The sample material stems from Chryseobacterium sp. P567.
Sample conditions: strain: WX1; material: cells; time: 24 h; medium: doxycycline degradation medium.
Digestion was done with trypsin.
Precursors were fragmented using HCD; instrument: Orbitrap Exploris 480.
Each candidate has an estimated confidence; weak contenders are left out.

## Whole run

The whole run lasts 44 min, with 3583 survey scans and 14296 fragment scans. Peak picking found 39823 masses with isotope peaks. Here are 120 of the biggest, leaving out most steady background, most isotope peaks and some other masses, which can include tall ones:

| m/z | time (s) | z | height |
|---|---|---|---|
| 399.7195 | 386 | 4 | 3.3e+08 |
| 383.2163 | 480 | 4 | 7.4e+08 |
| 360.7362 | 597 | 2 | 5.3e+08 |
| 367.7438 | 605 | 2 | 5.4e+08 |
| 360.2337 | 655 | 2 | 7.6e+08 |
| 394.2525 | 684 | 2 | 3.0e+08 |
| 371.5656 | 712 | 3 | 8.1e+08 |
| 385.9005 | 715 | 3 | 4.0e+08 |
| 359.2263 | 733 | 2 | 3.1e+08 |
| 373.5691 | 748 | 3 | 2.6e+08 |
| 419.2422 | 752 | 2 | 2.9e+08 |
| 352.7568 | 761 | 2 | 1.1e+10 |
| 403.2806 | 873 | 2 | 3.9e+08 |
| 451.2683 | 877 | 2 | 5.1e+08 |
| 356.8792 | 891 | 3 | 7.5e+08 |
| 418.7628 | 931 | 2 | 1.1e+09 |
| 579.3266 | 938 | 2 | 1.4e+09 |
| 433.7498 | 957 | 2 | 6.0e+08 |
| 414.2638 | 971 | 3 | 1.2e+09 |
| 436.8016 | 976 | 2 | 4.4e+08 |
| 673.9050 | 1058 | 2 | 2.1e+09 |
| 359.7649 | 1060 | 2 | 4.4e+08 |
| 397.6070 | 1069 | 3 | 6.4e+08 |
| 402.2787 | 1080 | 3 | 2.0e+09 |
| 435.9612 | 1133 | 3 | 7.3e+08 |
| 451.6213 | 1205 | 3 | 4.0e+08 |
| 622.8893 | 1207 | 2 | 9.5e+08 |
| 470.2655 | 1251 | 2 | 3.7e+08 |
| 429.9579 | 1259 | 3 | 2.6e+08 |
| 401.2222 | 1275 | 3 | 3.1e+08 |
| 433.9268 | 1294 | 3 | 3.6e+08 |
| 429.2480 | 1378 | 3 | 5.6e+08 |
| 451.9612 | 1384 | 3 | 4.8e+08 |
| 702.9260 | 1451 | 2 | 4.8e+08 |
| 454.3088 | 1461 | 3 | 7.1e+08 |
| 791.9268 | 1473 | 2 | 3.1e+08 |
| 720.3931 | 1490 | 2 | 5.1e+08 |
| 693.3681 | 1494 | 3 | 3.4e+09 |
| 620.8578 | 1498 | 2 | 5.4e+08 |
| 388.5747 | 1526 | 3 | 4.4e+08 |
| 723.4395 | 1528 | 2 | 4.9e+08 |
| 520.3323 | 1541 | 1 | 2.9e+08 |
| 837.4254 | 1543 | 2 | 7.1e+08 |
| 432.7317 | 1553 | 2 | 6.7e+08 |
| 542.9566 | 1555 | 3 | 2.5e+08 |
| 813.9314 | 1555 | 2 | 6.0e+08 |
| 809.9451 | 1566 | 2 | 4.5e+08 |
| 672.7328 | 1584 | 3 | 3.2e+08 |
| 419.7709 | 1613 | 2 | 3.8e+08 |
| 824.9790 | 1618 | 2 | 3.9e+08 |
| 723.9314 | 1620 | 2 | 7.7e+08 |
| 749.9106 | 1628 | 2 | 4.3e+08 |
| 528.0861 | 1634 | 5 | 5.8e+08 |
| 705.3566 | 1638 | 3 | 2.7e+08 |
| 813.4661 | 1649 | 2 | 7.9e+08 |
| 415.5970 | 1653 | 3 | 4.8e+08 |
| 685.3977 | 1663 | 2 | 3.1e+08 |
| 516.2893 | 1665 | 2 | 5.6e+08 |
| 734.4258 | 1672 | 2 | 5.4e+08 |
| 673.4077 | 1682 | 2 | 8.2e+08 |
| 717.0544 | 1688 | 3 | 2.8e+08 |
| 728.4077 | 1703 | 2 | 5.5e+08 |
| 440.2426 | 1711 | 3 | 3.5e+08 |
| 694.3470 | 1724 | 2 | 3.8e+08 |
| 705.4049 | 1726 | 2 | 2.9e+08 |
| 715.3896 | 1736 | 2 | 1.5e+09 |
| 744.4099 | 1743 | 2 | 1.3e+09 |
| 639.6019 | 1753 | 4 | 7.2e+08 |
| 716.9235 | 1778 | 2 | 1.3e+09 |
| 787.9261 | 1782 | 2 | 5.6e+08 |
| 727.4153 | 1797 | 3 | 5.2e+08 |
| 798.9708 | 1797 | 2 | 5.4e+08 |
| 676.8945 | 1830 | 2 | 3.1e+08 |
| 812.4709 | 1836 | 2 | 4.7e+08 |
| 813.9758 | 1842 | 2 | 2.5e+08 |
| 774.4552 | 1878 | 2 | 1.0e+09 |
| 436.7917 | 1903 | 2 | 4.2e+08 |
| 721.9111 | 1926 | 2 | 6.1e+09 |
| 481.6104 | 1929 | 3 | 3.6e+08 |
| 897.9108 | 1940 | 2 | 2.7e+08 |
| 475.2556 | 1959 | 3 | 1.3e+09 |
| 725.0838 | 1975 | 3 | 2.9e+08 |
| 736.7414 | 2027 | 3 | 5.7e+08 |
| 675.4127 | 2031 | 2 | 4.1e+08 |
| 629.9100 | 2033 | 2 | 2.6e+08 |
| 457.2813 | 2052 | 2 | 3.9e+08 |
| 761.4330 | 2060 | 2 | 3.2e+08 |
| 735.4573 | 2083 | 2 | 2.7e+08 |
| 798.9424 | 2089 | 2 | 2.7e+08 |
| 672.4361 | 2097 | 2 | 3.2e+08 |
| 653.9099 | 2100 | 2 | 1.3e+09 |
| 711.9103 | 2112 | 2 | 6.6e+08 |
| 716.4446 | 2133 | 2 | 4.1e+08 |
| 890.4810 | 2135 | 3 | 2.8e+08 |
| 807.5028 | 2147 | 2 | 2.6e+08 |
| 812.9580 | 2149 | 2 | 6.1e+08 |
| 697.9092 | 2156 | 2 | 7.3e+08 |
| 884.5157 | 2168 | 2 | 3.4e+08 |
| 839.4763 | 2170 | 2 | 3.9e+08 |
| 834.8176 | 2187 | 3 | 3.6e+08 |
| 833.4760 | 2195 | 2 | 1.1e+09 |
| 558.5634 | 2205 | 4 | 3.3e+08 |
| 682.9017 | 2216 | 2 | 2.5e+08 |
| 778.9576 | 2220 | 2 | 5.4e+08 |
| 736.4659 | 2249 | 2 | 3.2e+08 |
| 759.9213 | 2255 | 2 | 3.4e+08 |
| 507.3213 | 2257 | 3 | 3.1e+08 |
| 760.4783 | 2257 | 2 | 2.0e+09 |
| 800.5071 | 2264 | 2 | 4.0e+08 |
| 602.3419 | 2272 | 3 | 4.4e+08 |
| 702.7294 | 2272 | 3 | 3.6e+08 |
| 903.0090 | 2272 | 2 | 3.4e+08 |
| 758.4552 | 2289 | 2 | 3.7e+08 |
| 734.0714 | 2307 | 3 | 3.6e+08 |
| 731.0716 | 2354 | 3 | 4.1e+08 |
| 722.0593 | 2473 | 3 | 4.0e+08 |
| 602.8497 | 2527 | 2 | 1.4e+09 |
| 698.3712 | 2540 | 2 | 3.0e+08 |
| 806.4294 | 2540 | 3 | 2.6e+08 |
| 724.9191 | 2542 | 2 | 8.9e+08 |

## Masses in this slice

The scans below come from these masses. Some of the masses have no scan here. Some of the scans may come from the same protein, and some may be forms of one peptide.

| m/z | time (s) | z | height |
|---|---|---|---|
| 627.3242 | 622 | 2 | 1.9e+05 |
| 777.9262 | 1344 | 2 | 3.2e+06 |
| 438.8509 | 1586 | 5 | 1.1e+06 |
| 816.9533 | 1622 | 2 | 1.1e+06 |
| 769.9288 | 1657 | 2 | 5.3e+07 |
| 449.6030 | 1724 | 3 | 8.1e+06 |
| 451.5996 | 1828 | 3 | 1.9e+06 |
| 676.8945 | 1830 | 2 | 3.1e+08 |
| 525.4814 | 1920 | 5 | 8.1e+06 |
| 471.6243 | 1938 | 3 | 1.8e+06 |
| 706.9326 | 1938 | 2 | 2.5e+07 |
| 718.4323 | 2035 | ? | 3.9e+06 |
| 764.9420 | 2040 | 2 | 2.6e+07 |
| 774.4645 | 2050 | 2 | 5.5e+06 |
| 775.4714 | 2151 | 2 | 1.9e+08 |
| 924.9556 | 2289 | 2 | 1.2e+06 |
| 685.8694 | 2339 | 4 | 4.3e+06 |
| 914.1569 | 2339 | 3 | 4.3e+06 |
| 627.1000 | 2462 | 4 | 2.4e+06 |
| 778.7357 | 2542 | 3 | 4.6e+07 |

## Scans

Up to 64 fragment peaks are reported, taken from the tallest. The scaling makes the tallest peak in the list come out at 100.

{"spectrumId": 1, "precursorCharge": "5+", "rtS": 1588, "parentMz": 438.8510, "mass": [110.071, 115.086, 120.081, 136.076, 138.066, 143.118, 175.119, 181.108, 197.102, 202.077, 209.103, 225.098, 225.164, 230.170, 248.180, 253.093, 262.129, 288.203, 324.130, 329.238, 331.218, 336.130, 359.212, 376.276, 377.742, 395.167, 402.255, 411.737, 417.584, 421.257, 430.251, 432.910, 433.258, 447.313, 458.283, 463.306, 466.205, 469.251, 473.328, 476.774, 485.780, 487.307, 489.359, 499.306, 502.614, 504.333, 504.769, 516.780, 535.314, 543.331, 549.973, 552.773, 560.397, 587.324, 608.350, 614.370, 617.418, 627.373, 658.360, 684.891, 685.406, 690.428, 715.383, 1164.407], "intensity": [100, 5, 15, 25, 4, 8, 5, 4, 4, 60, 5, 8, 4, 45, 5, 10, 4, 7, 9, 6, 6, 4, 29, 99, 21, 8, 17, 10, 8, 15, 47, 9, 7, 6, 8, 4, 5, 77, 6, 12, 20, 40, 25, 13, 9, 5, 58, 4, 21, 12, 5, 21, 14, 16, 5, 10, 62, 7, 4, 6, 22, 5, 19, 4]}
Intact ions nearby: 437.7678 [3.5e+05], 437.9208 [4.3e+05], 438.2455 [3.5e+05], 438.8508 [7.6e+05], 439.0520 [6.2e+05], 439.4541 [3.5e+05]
Annotation: 376.28 y1 +K(tmt) | 489.36 y2 +L | 560.40 y3 +A | 617.42 y4 +G | 377.74 y5++ +H | 421.26 y6++ +S | 485.78 y7++ +E | 535.31 y8++ +V | 627.37 y10++ +AI | 684.89 y11++ +D | 502.61 y12+++ +H | 549.97 y14+++ +AA | 359.21 b1 +(tmt)-E | 430.25 b2 +A | 543.33 b3 +L | 614.37 b4 +A | 685.41 b5 +A | 411.74 b6++ +H | 469.25 b7++ +D | 504.77 b8++ +A | 476.77 y7-H2O++ | 331.22 a1 | 402.26 a2 | 181.11 int(AH-CO) | 197.10 int(SH-CO) | 209.10 int(AH) | 225.10 int(SH) | 253.09 int(HD) | 324.13 int(AHD) | 395.17 int(AAHD) | 110.07 Imm-H | 230.17 tag ion
Putative peptide: (tmt)-EALAAHDAIVESHGALK(tmt)
Confidence: 99%
From: Fumarate hydratase class II (fumC, A0A411DP64, Chryseobacterium indologenes)

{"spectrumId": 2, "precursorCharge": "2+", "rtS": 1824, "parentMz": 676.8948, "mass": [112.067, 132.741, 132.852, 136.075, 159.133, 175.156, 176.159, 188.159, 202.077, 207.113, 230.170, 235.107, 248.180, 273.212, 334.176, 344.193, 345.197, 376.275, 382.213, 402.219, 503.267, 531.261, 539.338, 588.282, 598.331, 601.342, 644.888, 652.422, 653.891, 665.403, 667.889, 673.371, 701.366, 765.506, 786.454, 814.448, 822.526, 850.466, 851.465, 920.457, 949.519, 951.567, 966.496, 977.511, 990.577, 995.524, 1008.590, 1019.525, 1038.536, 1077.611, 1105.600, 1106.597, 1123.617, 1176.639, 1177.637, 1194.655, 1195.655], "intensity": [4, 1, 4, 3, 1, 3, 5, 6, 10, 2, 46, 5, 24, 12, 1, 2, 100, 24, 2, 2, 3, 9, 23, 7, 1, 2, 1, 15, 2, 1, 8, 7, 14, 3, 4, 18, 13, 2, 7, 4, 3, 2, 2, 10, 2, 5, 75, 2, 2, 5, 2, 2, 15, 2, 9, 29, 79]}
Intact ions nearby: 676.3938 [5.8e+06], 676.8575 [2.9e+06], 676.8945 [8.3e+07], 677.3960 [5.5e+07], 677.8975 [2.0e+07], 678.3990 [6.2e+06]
Annotation: 376.28 y1 +K(tmt) | 539.34 y2 +Y | 652.42 y3 +L | 765.51 y4 +L | 822.53 y5 +G | 951.57 y6 +E | 1008.59 y7 +G | 345.20 b1 +(tmt)-N(deam) | 402.22 b2 +G | 531.26 b3 +E | 588.28 b4 +G | 701.37 b5 +L | 814.45 b6 +L | 977.51 b7 +Y | 990.58 y7-H2O | 503.27 a3 | 673.37 a5 | 786.45 a6 | 949.52 a7 | 667.89 p-H2O++ | 136.08 Imm-Y | 230.17 tag ion
Putative peptide: (tmt)-N(deam)GEGLLYK(tmt)
Confidence: 99%
From: DinB family protein (EU348_14585, A0A411DPV2, Chryseobacterium indologenes)

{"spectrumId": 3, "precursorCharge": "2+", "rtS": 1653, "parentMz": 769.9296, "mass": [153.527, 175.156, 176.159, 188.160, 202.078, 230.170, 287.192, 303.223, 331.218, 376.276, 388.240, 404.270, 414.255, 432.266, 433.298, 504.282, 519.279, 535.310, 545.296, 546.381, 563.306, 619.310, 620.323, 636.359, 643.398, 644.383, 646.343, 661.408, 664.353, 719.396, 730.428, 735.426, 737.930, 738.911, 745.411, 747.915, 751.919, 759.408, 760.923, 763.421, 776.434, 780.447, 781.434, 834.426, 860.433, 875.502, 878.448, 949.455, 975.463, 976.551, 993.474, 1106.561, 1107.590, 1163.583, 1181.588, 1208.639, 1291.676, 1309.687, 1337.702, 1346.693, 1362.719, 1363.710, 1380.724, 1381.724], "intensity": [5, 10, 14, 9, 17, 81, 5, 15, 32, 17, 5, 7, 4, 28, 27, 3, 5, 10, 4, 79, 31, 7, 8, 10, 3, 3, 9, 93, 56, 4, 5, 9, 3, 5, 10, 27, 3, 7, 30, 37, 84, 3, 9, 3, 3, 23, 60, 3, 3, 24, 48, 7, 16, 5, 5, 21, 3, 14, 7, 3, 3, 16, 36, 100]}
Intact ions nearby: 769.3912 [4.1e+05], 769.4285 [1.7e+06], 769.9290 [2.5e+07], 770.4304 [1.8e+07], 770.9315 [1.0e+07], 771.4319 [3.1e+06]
Annotation: 376.28 y1 +K(tmt) | 433.30 y2 +G | 546.38 y3 +L | 661.41 y4 +D | 776.43 y5 +N(deam) | 875.50 y6 +V | 976.55 y7 +T | 1107.59 y8 +M | 1208.64 y9 +T | 331.22 b1 +(tmt)-T | 432.27 b2 +T | 563.31 b3 +M | 664.35 b4 +T | 763.42 b5 +V | 878.45 b6 +N(deam) | 993.47 b7 +D | 1106.56 b8 +L | 1163.58 b9 +G | 643.40 y4-H2O | 644.38 y4-NH3 | 759.41 y5-NH3 | 414.26 b2-H2O | 545.30 b3-H2O | 646.34 b4-H2O | 745.41 b5-H2O | 860.43 b6-H2O | 975.46 b7-H2O | 303.22 a1 | 404.27 a2 | 535.31 a3 | 636.36 a4 | 735.43 a5 | 760.92 p-H2O++ | 230.17 tag ion
Putative peptide: (tmt)-TTMTVN(deam)DLGK(tmt)
Confidence: 99%
From: DinB family protein (EU348_14585, A0A411DPV2, Chryseobacterium indologenes)

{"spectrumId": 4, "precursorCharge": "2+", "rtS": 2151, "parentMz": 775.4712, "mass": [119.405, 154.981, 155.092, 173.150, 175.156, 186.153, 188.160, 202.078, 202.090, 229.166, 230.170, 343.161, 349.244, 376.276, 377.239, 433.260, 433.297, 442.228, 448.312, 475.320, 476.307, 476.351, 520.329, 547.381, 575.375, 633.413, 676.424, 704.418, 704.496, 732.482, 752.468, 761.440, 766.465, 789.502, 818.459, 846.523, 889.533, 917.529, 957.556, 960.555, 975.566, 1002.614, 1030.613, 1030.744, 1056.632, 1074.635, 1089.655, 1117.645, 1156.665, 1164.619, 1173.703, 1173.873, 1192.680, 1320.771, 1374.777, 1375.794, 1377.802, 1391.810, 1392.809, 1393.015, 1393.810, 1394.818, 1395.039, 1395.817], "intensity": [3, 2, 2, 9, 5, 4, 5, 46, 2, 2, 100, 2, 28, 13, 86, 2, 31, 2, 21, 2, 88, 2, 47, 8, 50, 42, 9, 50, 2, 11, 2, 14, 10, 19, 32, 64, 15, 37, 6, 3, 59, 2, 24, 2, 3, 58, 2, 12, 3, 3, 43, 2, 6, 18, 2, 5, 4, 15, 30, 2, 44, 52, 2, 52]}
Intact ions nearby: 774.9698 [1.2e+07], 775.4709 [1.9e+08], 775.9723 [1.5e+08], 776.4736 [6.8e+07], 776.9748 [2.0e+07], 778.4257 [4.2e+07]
Annotation: 376.28 y1 +K(tmt) | 433.30 y2 +G | 520.33 y3 +S | 633.41 y4 +L | 732.48 y5 +V | 789.50 y6 +G | 846.52 y7 +G | 975.57 y8 +E | 1074.64 y9 +V | 1173.70 y10 +V | 377.24 b1 +(tmt)-F | 476.31 b2 +V | 575.38 b3 +V | 704.42 b4 +E | 761.44 b5 +G | 818.46 b6 +G | 917.53 b7 +V | 1030.61 b8 +L | 1117.65 b9 +S | 957.56 y8-H2O | 1056.63 y9-H2O | 1156.67 b10-H2O | 349.24 a1 | 448.31 a2 | 547.38 a3 | 676.42 a4 | 889.53 a7 | 1002.61 a8 | 1089.66 a9 | 766.47 p-H2O++ | 343.16 int(VEGG) | 230.17 tag ion
Putative peptide: (tmt)-FVVEGGVLSGK(tmt)
Confidence: 99%
From: aldehyde dehydrogenase (NAD(+)) (EU348_22115, A0A411DTN4, Chryseobacterium indologenes)

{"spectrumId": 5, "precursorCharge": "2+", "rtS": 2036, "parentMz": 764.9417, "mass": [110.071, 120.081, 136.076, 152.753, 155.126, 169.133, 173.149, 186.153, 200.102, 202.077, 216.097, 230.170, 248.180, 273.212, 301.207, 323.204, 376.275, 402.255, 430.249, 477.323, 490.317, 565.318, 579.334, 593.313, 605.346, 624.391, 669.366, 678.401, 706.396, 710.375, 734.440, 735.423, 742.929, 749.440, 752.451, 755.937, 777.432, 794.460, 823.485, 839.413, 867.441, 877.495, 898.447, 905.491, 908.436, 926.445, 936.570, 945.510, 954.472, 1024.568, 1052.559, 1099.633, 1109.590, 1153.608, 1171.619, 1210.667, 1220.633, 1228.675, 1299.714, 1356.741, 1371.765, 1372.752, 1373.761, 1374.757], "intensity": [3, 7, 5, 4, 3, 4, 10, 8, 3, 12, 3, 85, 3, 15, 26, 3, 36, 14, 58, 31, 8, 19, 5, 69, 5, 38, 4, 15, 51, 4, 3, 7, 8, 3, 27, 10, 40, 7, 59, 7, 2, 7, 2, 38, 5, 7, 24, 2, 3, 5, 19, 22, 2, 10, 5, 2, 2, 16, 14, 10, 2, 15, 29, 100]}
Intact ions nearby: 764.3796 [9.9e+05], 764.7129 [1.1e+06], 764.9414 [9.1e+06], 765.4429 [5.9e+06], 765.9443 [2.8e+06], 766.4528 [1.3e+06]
Annotation: 376.28 y1 +K(tmt) | 477.32 y2 +T | 624.39 y3 +F | 752.45 y4 +Q | 823.49 y5 +A | 936.57 y6 +I | 1099.63 y7 +Y | 1228.68 y8 +E | 301.21 b1 +(tmt)-A | 430.25 b2 +E | 593.31 b3 +Y | 706.40 b4 +I | 777.43 b5 +A | 905.49 b6 +Q | 1052.56 b7 +F | 1153.61 b8 +T | 734.44 y4-H2O | 735.42 y4-NH3 | 1210.67 y8-H2O | 273.21 a1 | 402.26 a2 | 565.32 a3 | 678.40 a4 | 749.44 a5 | 877.50 a6 | 1024.57 a7 | 755.94 p-H2O++ | 200.10 int(AQ) | 120.08 Imm-F | 136.08 Imm-Y | 230.17 tag ion
Putative peptide: (tmt)-AEYIAQFTK(tmt)
Confidence: 99%
From: Fumarate hydratase class II (fumC, A0A411DP64, Chryseobacterium indologenes)

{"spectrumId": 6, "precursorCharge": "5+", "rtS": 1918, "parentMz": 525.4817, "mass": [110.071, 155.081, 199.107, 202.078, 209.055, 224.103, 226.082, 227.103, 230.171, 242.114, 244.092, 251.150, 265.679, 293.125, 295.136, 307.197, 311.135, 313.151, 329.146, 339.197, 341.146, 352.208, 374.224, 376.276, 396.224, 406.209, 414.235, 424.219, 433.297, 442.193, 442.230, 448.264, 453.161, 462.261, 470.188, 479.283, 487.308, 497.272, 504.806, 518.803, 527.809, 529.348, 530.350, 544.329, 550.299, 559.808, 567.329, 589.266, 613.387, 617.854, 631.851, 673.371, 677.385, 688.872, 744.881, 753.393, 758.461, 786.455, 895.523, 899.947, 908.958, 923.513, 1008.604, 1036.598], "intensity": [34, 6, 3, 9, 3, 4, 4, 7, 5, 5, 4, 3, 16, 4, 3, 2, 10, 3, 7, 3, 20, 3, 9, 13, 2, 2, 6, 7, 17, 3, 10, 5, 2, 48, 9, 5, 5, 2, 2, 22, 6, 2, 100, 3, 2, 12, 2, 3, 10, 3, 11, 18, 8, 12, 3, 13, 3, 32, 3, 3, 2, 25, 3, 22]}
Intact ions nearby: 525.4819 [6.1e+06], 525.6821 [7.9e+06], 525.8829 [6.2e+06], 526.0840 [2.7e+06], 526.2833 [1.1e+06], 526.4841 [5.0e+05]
Annotation: 376.28 y1 +K(tmt) | 433.30 y2 +G | 530.35 y3 +P | 265.68 y3++ | 677.39 y4 +M(ox) | 339.20 y4++ | 559.81 y9++ | 374.22 b2 +(tmt)-SG | 487.31 b3 +I | 544.33 b4 +G | 673.37 b5 +E | 786.46 b6 +I | 923.51 b7 +H | 462.26 b7++ | 1036.60 b8 +I | 518.80 b8++ | 567.33 b9++ +P | 631.85 b10++ +E | 688.87 b11++ +N | 753.39 b12++ +E | 613.39 y4-CH4SO | 307.20 y4-CH4SO++ | 527.81 y9-CH4SO++ | 744.88 b12-NH3++ | 908.96 b16-NH3++ | 758.46 a6 | 895.52 a7 | 1008.60 a8 | 155.08 int(PG) | 199.11 int(PE-CO) | 224.10 int(PGS-H2O) | 226.08 int(EN-H2O) | 227.10 int(PE) | 242.11 int(PGS) | 244.09 int(EN) | 251.15 int(IH) | 329.15 int(PGSS) | 341.15 int(PEN) | 442.23 int(PGSSI) | 470.19 int(PENE) | 589.27 int(PGSSIM(ox)) | 110.07 Imm-H | 230.17 tag ion
Putative peptide: (tmt)-SGIGEIHIPENEPGSSIM(ox)PGK(tmt)
Confidence: 99%
From: Fumarate hydratase class II (fumC, A0A411DP64, Chryseobacterium indologenes)

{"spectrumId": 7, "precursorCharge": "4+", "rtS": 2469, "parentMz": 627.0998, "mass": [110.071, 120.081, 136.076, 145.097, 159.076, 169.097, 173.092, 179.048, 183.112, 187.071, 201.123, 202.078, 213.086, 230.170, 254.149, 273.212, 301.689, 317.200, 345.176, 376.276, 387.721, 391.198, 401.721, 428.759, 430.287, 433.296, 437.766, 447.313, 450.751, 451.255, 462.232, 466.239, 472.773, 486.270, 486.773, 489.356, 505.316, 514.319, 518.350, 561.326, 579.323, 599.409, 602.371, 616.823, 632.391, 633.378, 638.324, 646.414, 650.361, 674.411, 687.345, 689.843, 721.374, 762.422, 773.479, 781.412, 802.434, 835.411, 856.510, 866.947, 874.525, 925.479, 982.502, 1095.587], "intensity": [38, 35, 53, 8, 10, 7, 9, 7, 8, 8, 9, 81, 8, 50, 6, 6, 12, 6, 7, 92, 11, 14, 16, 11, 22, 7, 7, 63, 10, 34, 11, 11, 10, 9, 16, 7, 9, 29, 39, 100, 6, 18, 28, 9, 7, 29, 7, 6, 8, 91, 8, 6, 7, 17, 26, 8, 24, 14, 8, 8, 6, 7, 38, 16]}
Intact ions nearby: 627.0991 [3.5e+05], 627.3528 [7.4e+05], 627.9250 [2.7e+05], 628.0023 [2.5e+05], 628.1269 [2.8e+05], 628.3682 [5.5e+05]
Annotation: 376.28 y1 +K(tmt) | 447.31 y2 +A | 518.35 y3 +A | 633.38 y4 +N(deam) | 762.42 y5 +E | 925.48 y6 +Y | 982.50 y7 +G | 1095.59 y8 +I | 616.82 y9++ +H | 866.95 y14++ | 317.20 b1 +(tmt)-S | 430.29 b2 +L | 561.33 b3 +M | 674.41 b4 +L | 773.48 b5 +V | 874.53 b6 +T | 856.51 b6-H2O | 646.41 a4 | 145.10 int(TA-CO) | 159.08 int(N(deam)A-CO) | 173.09 int(TA) | 183.11 int(VT-H2O) | 187.07 int(N(deam)A) | 201.12 int(VT) | 466.24 int(LNTH) | 110.07 Imm-H | 136.08 Imm-Y | 230.17 tag ion
Putative peptide: (tmt)-SLMLVTALNTHIGYEN(deam)AAK(tmt)
Confidence: 98%
From: Fumarate hydratase class II (fumC, A0A411DP64, Chryseobacterium indologenes)

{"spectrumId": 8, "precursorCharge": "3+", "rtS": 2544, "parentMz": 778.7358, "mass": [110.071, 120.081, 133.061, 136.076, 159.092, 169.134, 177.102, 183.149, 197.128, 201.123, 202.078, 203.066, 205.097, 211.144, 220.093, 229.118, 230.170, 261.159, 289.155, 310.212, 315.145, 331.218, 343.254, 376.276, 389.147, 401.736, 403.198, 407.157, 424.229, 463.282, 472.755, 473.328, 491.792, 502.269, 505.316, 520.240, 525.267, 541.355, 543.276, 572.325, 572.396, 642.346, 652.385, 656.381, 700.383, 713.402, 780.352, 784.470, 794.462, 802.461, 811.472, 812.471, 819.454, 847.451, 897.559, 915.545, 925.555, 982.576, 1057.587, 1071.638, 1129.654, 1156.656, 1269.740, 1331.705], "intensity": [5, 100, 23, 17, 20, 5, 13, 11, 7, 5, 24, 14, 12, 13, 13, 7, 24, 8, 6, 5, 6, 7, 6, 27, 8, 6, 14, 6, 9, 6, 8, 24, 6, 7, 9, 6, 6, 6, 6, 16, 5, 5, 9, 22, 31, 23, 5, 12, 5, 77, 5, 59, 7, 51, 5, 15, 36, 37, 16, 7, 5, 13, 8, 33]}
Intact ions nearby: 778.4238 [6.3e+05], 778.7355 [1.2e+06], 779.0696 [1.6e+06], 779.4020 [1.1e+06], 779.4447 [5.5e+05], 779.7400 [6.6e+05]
Annotation: 133.06 y1 +N | 220.09 y2 +S | 343.25 b1 +(tmt)-L | 572.33 b3 +ND | 700.38 b4 +Q | 847.45 b5 +F | 1057.59 b7 +PL | 1156.66 b8 +V | 1269.74 b9 +I | 203.07 y2-NH3 | 819.45 a5 | 310.21 int(PLV) | 120.08 Imm-F | 159.09 Imm-W | 230.17 tag ion
Putative peptide: (tmt)-LNDQFPLVIWQTGSGTQSN
Confidence: 99%
From: Fumarate hydratase class II (fumC, A0A411DP64, Chryseobacterium indologenes)

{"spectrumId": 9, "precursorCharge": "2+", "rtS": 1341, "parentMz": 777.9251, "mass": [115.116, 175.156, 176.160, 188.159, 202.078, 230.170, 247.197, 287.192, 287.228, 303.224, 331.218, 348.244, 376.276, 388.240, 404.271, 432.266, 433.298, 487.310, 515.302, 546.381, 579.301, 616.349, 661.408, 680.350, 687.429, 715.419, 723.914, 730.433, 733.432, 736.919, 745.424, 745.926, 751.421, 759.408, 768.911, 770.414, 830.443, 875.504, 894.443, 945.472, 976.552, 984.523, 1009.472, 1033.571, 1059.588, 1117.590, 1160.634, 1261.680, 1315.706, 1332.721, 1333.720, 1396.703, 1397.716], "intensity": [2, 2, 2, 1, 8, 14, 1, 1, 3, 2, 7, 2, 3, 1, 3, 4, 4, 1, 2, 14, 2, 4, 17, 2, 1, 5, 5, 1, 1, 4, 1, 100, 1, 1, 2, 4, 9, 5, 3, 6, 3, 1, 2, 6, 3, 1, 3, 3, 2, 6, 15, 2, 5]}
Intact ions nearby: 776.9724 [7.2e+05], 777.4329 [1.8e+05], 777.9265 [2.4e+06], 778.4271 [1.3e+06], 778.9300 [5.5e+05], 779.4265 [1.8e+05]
Compared with scan 3, this peptide measures about 15.99 Da heavier. Shared peaks include that scan's b1, b2, y1, y2, y3, y4, y6 and y7. Shifted by that mass: that scan's b3 to 579.30, b4 to 680.35, b6 to 894.44, b7 to 1009.47.
Annotation: 376.28 y1 +K(tmt) | 433.30 y2 +G | 546.38 y3 +L | 661.41 y4 +D | 875.50 y6 +VN(deam) | 976.55 y7 +T | 331.22 b1 +(tmt)-T | 432.27 b2 +T | 579.30 b3 +M(ox) | 680.35 b4 +T | 894.44 b6 +VN(deam) | 1009.47 b7 +D | 759.41 y5-NH3 | 1059.59 y8-CH4SO | 1160.63 y9-CH4SO | 515.30 b3-CH4SO | 616.35 b4-CH4SO | 715.42 b5-CH4SO | 830.44 b6-CH4SO | 945.47 b7-CH4SO | 303.22 a1 | 404.27 a2 | 745.93 p-CH4SO++ | 230.17 tag ion
Putative peptide: (tmt)-TTM(ox)TVN(deam)DLGK(tmt)
Confidence: 99%
From: DinB family protein (EU348_14585, A0A411DPV2, Chryseobacterium indologenes)

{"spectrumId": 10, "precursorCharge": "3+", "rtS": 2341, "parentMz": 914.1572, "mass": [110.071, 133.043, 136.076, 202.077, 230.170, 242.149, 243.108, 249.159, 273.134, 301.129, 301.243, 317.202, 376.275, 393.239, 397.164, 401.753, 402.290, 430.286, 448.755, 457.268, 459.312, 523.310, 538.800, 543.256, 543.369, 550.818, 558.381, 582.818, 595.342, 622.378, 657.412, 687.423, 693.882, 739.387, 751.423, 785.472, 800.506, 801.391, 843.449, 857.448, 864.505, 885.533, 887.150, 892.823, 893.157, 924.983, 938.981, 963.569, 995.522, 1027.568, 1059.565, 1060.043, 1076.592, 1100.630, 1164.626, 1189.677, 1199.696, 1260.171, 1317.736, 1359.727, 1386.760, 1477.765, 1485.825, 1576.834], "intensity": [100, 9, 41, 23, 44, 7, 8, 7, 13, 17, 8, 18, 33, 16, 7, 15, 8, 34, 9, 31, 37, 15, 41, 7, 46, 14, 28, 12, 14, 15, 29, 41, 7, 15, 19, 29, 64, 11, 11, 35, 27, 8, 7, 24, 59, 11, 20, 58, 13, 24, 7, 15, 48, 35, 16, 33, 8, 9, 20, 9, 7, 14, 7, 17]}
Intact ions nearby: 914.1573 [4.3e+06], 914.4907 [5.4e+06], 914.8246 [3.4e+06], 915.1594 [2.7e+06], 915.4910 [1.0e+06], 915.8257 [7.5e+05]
Annotation: 376.28 y1 +K(tmt) | 523.31 y2 +M(ox) | 622.38 y3 +V | 751.42 y4 +E | 864.51 y5 +L | 1027.57 y6 +Y | 1164.63 y7 +H | 582.82 y7++ | 317.20 b1 +(tmt)-S | 430.29 b2 +L | 543.37 b3 +I | 657.41 b4 +N | 785.47 b5 +Q | 1076.59 b7 +QY | 1189.68 b8 +L | 1317.74 b9 +Q | 1477.77 b10 +C(cam) | 1576.83 b11 +V | 857.45 b12++ +H | 938.98 b13++ +Y | 995.52 b14++ +L | 1060.04 b15++ +E | 459.31 y2-CH4SO | 558.38 y3-CH4SO | 687.42 y4-CH4SO | 800.51 y5-CH4SO | 963.57 y6-CH4SO | 1100.63 y7-CH4SO | 550.82 y7-CH4SO++ | 1199.70 y8-CH4SO | 1359.73 y9-CH4SO | 1059.57 b7-NH3 | 402.29 a2 | 892.82 p-CH4SO+++ | 242.15 int(LQ) | 243.11 int(NQ) | 273.13 int(HY-CO) | 301.13 int(HY) | 397.16 int(C(cam)VH) | 543.26 int(HYLE) | 110.07 Imm-H | 133.04 Imm-C(cam) | 136.08 Imm-Y | 230.17 tag ion | 893.16 p-CH4SO+++ M+1
Putative peptide: (tmt)-SLINQQYLQC(cam)VHYLEVM(ox)K(tmt)
Confidence: 99%
From: DinB family protein (EU348_14585, A0A411DPV2, Chryseobacterium indologenes)

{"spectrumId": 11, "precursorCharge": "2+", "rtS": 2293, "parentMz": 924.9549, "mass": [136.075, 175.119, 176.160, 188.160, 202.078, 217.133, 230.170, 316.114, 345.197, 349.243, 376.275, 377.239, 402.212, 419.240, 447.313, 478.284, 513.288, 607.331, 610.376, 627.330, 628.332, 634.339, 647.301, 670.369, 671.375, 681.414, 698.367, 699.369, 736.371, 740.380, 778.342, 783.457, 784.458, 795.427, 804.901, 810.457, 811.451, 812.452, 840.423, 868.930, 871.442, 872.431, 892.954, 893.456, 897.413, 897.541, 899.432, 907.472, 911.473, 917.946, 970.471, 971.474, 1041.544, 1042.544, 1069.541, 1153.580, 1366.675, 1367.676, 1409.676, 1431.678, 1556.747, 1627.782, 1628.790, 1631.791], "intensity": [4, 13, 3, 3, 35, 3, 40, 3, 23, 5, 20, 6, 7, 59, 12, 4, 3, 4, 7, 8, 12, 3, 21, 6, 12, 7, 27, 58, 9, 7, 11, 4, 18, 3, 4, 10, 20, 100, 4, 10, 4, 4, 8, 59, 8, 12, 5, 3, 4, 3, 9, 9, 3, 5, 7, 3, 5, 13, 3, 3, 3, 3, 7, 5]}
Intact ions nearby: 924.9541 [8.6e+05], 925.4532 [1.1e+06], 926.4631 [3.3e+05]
Annotation: 175.12 y1 +R | 419.24 y3 +PF | 377.24 b1 +(tmt)-F | 478.28 b2 +T | 607.33 b3 +E | 736.37 b4 +E | 899.43 b5 +Y | 970.47 b6 +A | 1069.54 b7 +V | 402.21 y3-NH3 | 1366.68 b10-CH4SO | 349.24 a1 | 871.44 a5 | 1041.54 a7 | 892.95 p-CH4SO++ | 136.08 Imm-Y | 230.17 tag ion | 971.47 b6 M+1
Putative peptide: (tmt)-FTEEYAVM(ox)VDPFR
Confidence: 99%
From: Homogentisate 1,2-dioxygenase (AOB46_15965, A0A0N0ZU84, Chryseobacterium indologenes)

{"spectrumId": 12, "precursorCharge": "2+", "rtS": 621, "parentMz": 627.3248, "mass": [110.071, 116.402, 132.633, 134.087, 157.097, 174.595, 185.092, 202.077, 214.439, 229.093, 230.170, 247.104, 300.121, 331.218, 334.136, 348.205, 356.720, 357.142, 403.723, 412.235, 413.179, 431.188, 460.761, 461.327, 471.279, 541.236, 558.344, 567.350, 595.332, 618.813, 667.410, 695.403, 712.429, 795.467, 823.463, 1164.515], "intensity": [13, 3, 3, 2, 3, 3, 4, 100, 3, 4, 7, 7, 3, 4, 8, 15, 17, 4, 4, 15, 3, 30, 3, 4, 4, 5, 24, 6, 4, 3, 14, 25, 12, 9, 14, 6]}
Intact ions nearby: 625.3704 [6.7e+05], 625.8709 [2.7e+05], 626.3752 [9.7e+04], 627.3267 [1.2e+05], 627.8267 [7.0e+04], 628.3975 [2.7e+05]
Annotation: 247.10 y3 +NGG | 334.14 y4 +S | 431.19 y5 +P | 331.22 b1 +(tmt)-T | 558.34 b3 +LN | 695.40 b4 +H | 823.46 b5 +Q | 412.24 b5++ | 460.76 b6++ +P | 229.09 y3-H2O | 413.18 y5-H2O | 541.24 y6-H2O | 403.72 b5-NH3++ | 667.41 a4 | 795.47 a5 | 618.81 p-NH3++ | 157.10 int(PS-CO) | 185.09 int(PS) | 110.07 Imm-H | 230.17 tag ion
Putative peptide: (tmt)-TLNHQPSNGG
Confidence: 99%
From: DinB family protein (EU348_14585, A0A411DPV2, Chryseobacterium indologenes)

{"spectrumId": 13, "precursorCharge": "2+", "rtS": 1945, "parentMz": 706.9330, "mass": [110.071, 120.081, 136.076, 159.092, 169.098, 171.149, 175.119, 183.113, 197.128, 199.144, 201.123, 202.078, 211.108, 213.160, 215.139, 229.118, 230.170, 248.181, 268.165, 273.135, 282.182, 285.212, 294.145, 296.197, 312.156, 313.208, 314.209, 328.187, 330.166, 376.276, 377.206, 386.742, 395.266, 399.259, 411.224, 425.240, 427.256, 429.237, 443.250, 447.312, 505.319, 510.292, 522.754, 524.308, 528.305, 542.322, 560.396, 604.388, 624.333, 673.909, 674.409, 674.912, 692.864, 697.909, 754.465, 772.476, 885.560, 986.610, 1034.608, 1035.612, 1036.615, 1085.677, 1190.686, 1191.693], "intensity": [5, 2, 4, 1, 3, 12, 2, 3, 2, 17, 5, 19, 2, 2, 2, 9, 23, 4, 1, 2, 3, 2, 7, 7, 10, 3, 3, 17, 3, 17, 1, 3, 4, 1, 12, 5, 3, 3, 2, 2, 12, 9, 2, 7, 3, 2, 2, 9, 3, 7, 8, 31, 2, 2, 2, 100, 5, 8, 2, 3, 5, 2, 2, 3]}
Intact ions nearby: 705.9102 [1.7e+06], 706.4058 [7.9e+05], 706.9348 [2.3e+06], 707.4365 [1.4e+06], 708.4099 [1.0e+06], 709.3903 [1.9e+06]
Annotation: 376.28 y1 +K(tmt) | 505.32 y2 +E | 604.39 y3 +V | 772.48 y5 +PA | 386.74 y5++ | 885.56 y6 +I | 986.61 y7 +T | 1085.68 y8 +V | 199.14 b2 +VV | 328.19 b3 +E | 427.26 b4 +V | 528.31 b5 +T | 754.47 y5-H2O | 510.29 b5-H2O | 171.15 a2 | 399.26 a4 | 169.10 int(PA) | 183.11 int(VT-H2O) | 197.13 int(TI-H2O) | 201.12 int(VT) | 211.11 int(VE-H2O) | 215.14 int(TI) | 229.12 int(VE) | 268.17 int(PAV) | 282.18 int(IPA) | 296.20 int(VTI-H2O) | 312.16 int(EVT-H2O) | 314.21 int(VTI) | 330.17 int(EVT) | 429.24 int(VEVT) | 443.25 int(EVTI) | 230.17 tag ion
Putative peptide: VVEVTIPAVEK(tmt)
Confidence: 99%
From: Fumarate hydratase class II (fumC, A0A411DP64, Chryseobacterium indologenes)

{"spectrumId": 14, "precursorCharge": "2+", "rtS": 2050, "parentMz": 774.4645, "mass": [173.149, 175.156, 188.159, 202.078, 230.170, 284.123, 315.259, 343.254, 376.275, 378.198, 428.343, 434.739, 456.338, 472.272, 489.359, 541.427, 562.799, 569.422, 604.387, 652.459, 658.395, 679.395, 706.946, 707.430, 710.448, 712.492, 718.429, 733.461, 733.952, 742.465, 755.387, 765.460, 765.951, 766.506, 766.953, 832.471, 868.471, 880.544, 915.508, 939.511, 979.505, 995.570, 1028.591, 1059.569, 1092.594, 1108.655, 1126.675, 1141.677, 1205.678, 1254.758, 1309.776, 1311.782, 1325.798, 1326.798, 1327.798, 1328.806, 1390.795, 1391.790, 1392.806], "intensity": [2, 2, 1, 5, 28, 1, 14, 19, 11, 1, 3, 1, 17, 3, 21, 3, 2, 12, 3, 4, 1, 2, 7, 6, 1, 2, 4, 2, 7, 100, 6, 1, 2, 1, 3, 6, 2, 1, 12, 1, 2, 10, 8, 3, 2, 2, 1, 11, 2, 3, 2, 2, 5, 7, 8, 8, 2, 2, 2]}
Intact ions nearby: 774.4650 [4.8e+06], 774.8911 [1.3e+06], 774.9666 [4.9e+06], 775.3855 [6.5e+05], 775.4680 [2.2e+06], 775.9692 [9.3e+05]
Annotation: 376.28 y1 +K(tmt) | 489.36 y2 +L | 604.39 y3 +D | 718.43 y4 +N | 832.47 y5 +N | 979.51 y6 +M(ox) | 1092.59 y7 +L | 1205.68 y8 +L | 343.25 b1 +(tmt)-I | 456.34 b2 +L | 569.42 b3 +L | 1059.57 b7 | 915.51 y6-CH4SO | 1028.59 y7-CH4SO | 1141.68 y8-CH4SO | 652.46 b4-CH4SO | 766.51 b5-CH4SO | 880.54 b6-CH4SO | 995.57 b7-CH4SO | 1108.66 b8-CH4SO | 315.26 a1 | 428.34 a2 | 541.43 a3 | 742.47 p-CH4SO++ | 765.46 p-H2O++ | 765.95 p-NH3++ | 230.17 tag ion
Putative peptide: (tmt)-ILLM(ox)NNDLK(tmt)
Confidence: 99%
From: Homogentisate 1,2-dioxygenase (AOB46_15965, A0A0N0ZU84, Chryseobacterium indologenes)

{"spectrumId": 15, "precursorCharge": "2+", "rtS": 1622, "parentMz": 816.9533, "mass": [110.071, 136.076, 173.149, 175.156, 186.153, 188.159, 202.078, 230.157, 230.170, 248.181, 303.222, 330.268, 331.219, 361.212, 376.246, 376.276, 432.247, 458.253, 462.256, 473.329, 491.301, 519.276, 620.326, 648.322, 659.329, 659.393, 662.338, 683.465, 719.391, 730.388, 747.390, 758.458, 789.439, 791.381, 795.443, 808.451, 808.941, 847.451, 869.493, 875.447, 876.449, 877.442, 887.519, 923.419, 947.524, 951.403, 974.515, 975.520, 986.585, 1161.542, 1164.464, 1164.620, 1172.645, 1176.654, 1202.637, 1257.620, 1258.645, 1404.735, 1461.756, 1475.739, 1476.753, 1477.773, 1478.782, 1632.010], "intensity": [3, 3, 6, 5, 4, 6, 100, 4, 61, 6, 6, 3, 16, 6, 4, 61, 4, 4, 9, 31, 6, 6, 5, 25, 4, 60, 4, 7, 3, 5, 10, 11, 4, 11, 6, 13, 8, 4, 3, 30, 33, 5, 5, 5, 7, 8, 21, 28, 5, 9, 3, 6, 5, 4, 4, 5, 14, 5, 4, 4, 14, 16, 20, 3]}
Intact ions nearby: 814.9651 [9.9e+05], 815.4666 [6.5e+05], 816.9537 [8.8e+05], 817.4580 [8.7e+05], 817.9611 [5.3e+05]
Annotation: 376.28 y1 +K(tmt) | 491.30 y2 +D | 659.39 y4 +PA | 758.46 y5 +V | 331.22 b1 +(tmt)-T | 462.26 b2 +M | 519.28 b3 +G | 648.32 b4 +E | 747.39 b5 +V | 875.45 b6 +Q | 974.52 b7 +V | 1257.62 b10 +PAD | 869.49 y6-NH3 | 303.22 a1 | 620.33 a4 | 719.39 a5 | 847.45 a6 | 230.17 tag ion | 876.45 b6 M+1
Putative peptide: (tmt)-TMGEVQVPADK(tmt)
Confidence: 99%
From: Fumarate hydratase class II (fumC, A0A411DP64, Chryseobacterium indologenes)

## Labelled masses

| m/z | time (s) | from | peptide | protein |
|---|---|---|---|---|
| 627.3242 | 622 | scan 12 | (tmt)-TLNHQPSNGG | DinB family protein (A0A411DPV2) |
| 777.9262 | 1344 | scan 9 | (tmt)-TTM(ox)TVN(deam)DLGK(tmt) | DinB family protein (A0A411DPV2) |
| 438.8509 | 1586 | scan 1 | (tmt)-EALAAHDAIVESHGALK(tmt) | fumC |
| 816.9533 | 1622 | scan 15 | (tmt)-TMGEVQVPADK(tmt) | fumC |
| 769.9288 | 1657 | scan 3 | (tmt)-TTMTVN(deam)DLGK(tmt) | DinB family protein (A0A411DPV2) |
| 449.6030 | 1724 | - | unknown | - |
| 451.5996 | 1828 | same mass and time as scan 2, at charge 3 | (tmt)-N(deam)GEGLLYK(tmt) | DinB family protein (A0A411DPV2) |
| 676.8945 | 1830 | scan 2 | (tmt)-N(deam)GEGLLYK(tmt) | DinB family protein (A0A411DPV2) |
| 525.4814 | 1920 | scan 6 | (tmt)-SGIGEIHIPENEPGSSIM(ox)PGK(tmt) | fumC |
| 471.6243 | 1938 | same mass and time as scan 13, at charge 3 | VVEVTIPAVEK(tmt) | fumC |
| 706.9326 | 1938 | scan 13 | VVEVTIPAVEK(tmt) | fumC |
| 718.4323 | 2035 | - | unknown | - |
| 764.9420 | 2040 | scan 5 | (tmt)-AEYIAQFTK(tmt) | fumC |
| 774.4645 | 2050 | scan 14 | (tmt)-ILLM(ox)NNDLK(tmt) | Homogentisate 1,2-dioxygenase (A0A0N0ZU84) |
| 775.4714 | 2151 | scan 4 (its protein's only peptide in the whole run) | (tmt)-FVVEGGVLSGK(tmt) | aldehyde dehydrogenase (NAD(+)) (A0A411DTN4) (rests on one peptide) |
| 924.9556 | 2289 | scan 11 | (tmt)-FTEEYAVM(ox)VDPFR | Homogentisate 1,2-dioxygenase (A0A0N0ZU84) |
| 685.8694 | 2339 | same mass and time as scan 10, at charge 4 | (tmt)-SLINQQYLQC(cam)VHYLEVM(ox)K(tmt) | DinB family protein (A0A411DPV2) |
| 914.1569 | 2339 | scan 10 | (tmt)-SLINQQYLQC(cam)VHYLEVM(ox)K(tmt) | DinB family protein (A0A411DPV2) |
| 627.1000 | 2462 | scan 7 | (tmt)-SLMLVTALNTHIGYEN(deam)AAK(tmt) | fumC |
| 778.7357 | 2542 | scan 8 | (tmt)-LNDQFPLVIWQTGSGTQSN | fumC |

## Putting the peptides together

- Scans 1, 5, 6, 7, 8, 13 and 15: 7 peptides of Fumarate hydratase class II (fumC, A0A411DP64, Chryseobacterium indologenes). These scans cover residues 9-19, 85-103, 156-166, 247-255, 266-282, 304-324 and 405-423 of its 464 residues.
- Scans 2, 3, 9, 10 and 12: 4 peptides of DinB family protein (EU348_14585, A0A411DPV2, Chryseobacterium indologenes). These scans cover residues 31-40 and 121-156 of its 187 residues.
- Scans 11 and 14: 2 peptides of Homogentisate 1,2-dioxygenase (AOB46_15965, A0A0N0ZU84, Chryseobacterium indologenes). These scans cover residues 92-100 and 349-361 of its 395 residues.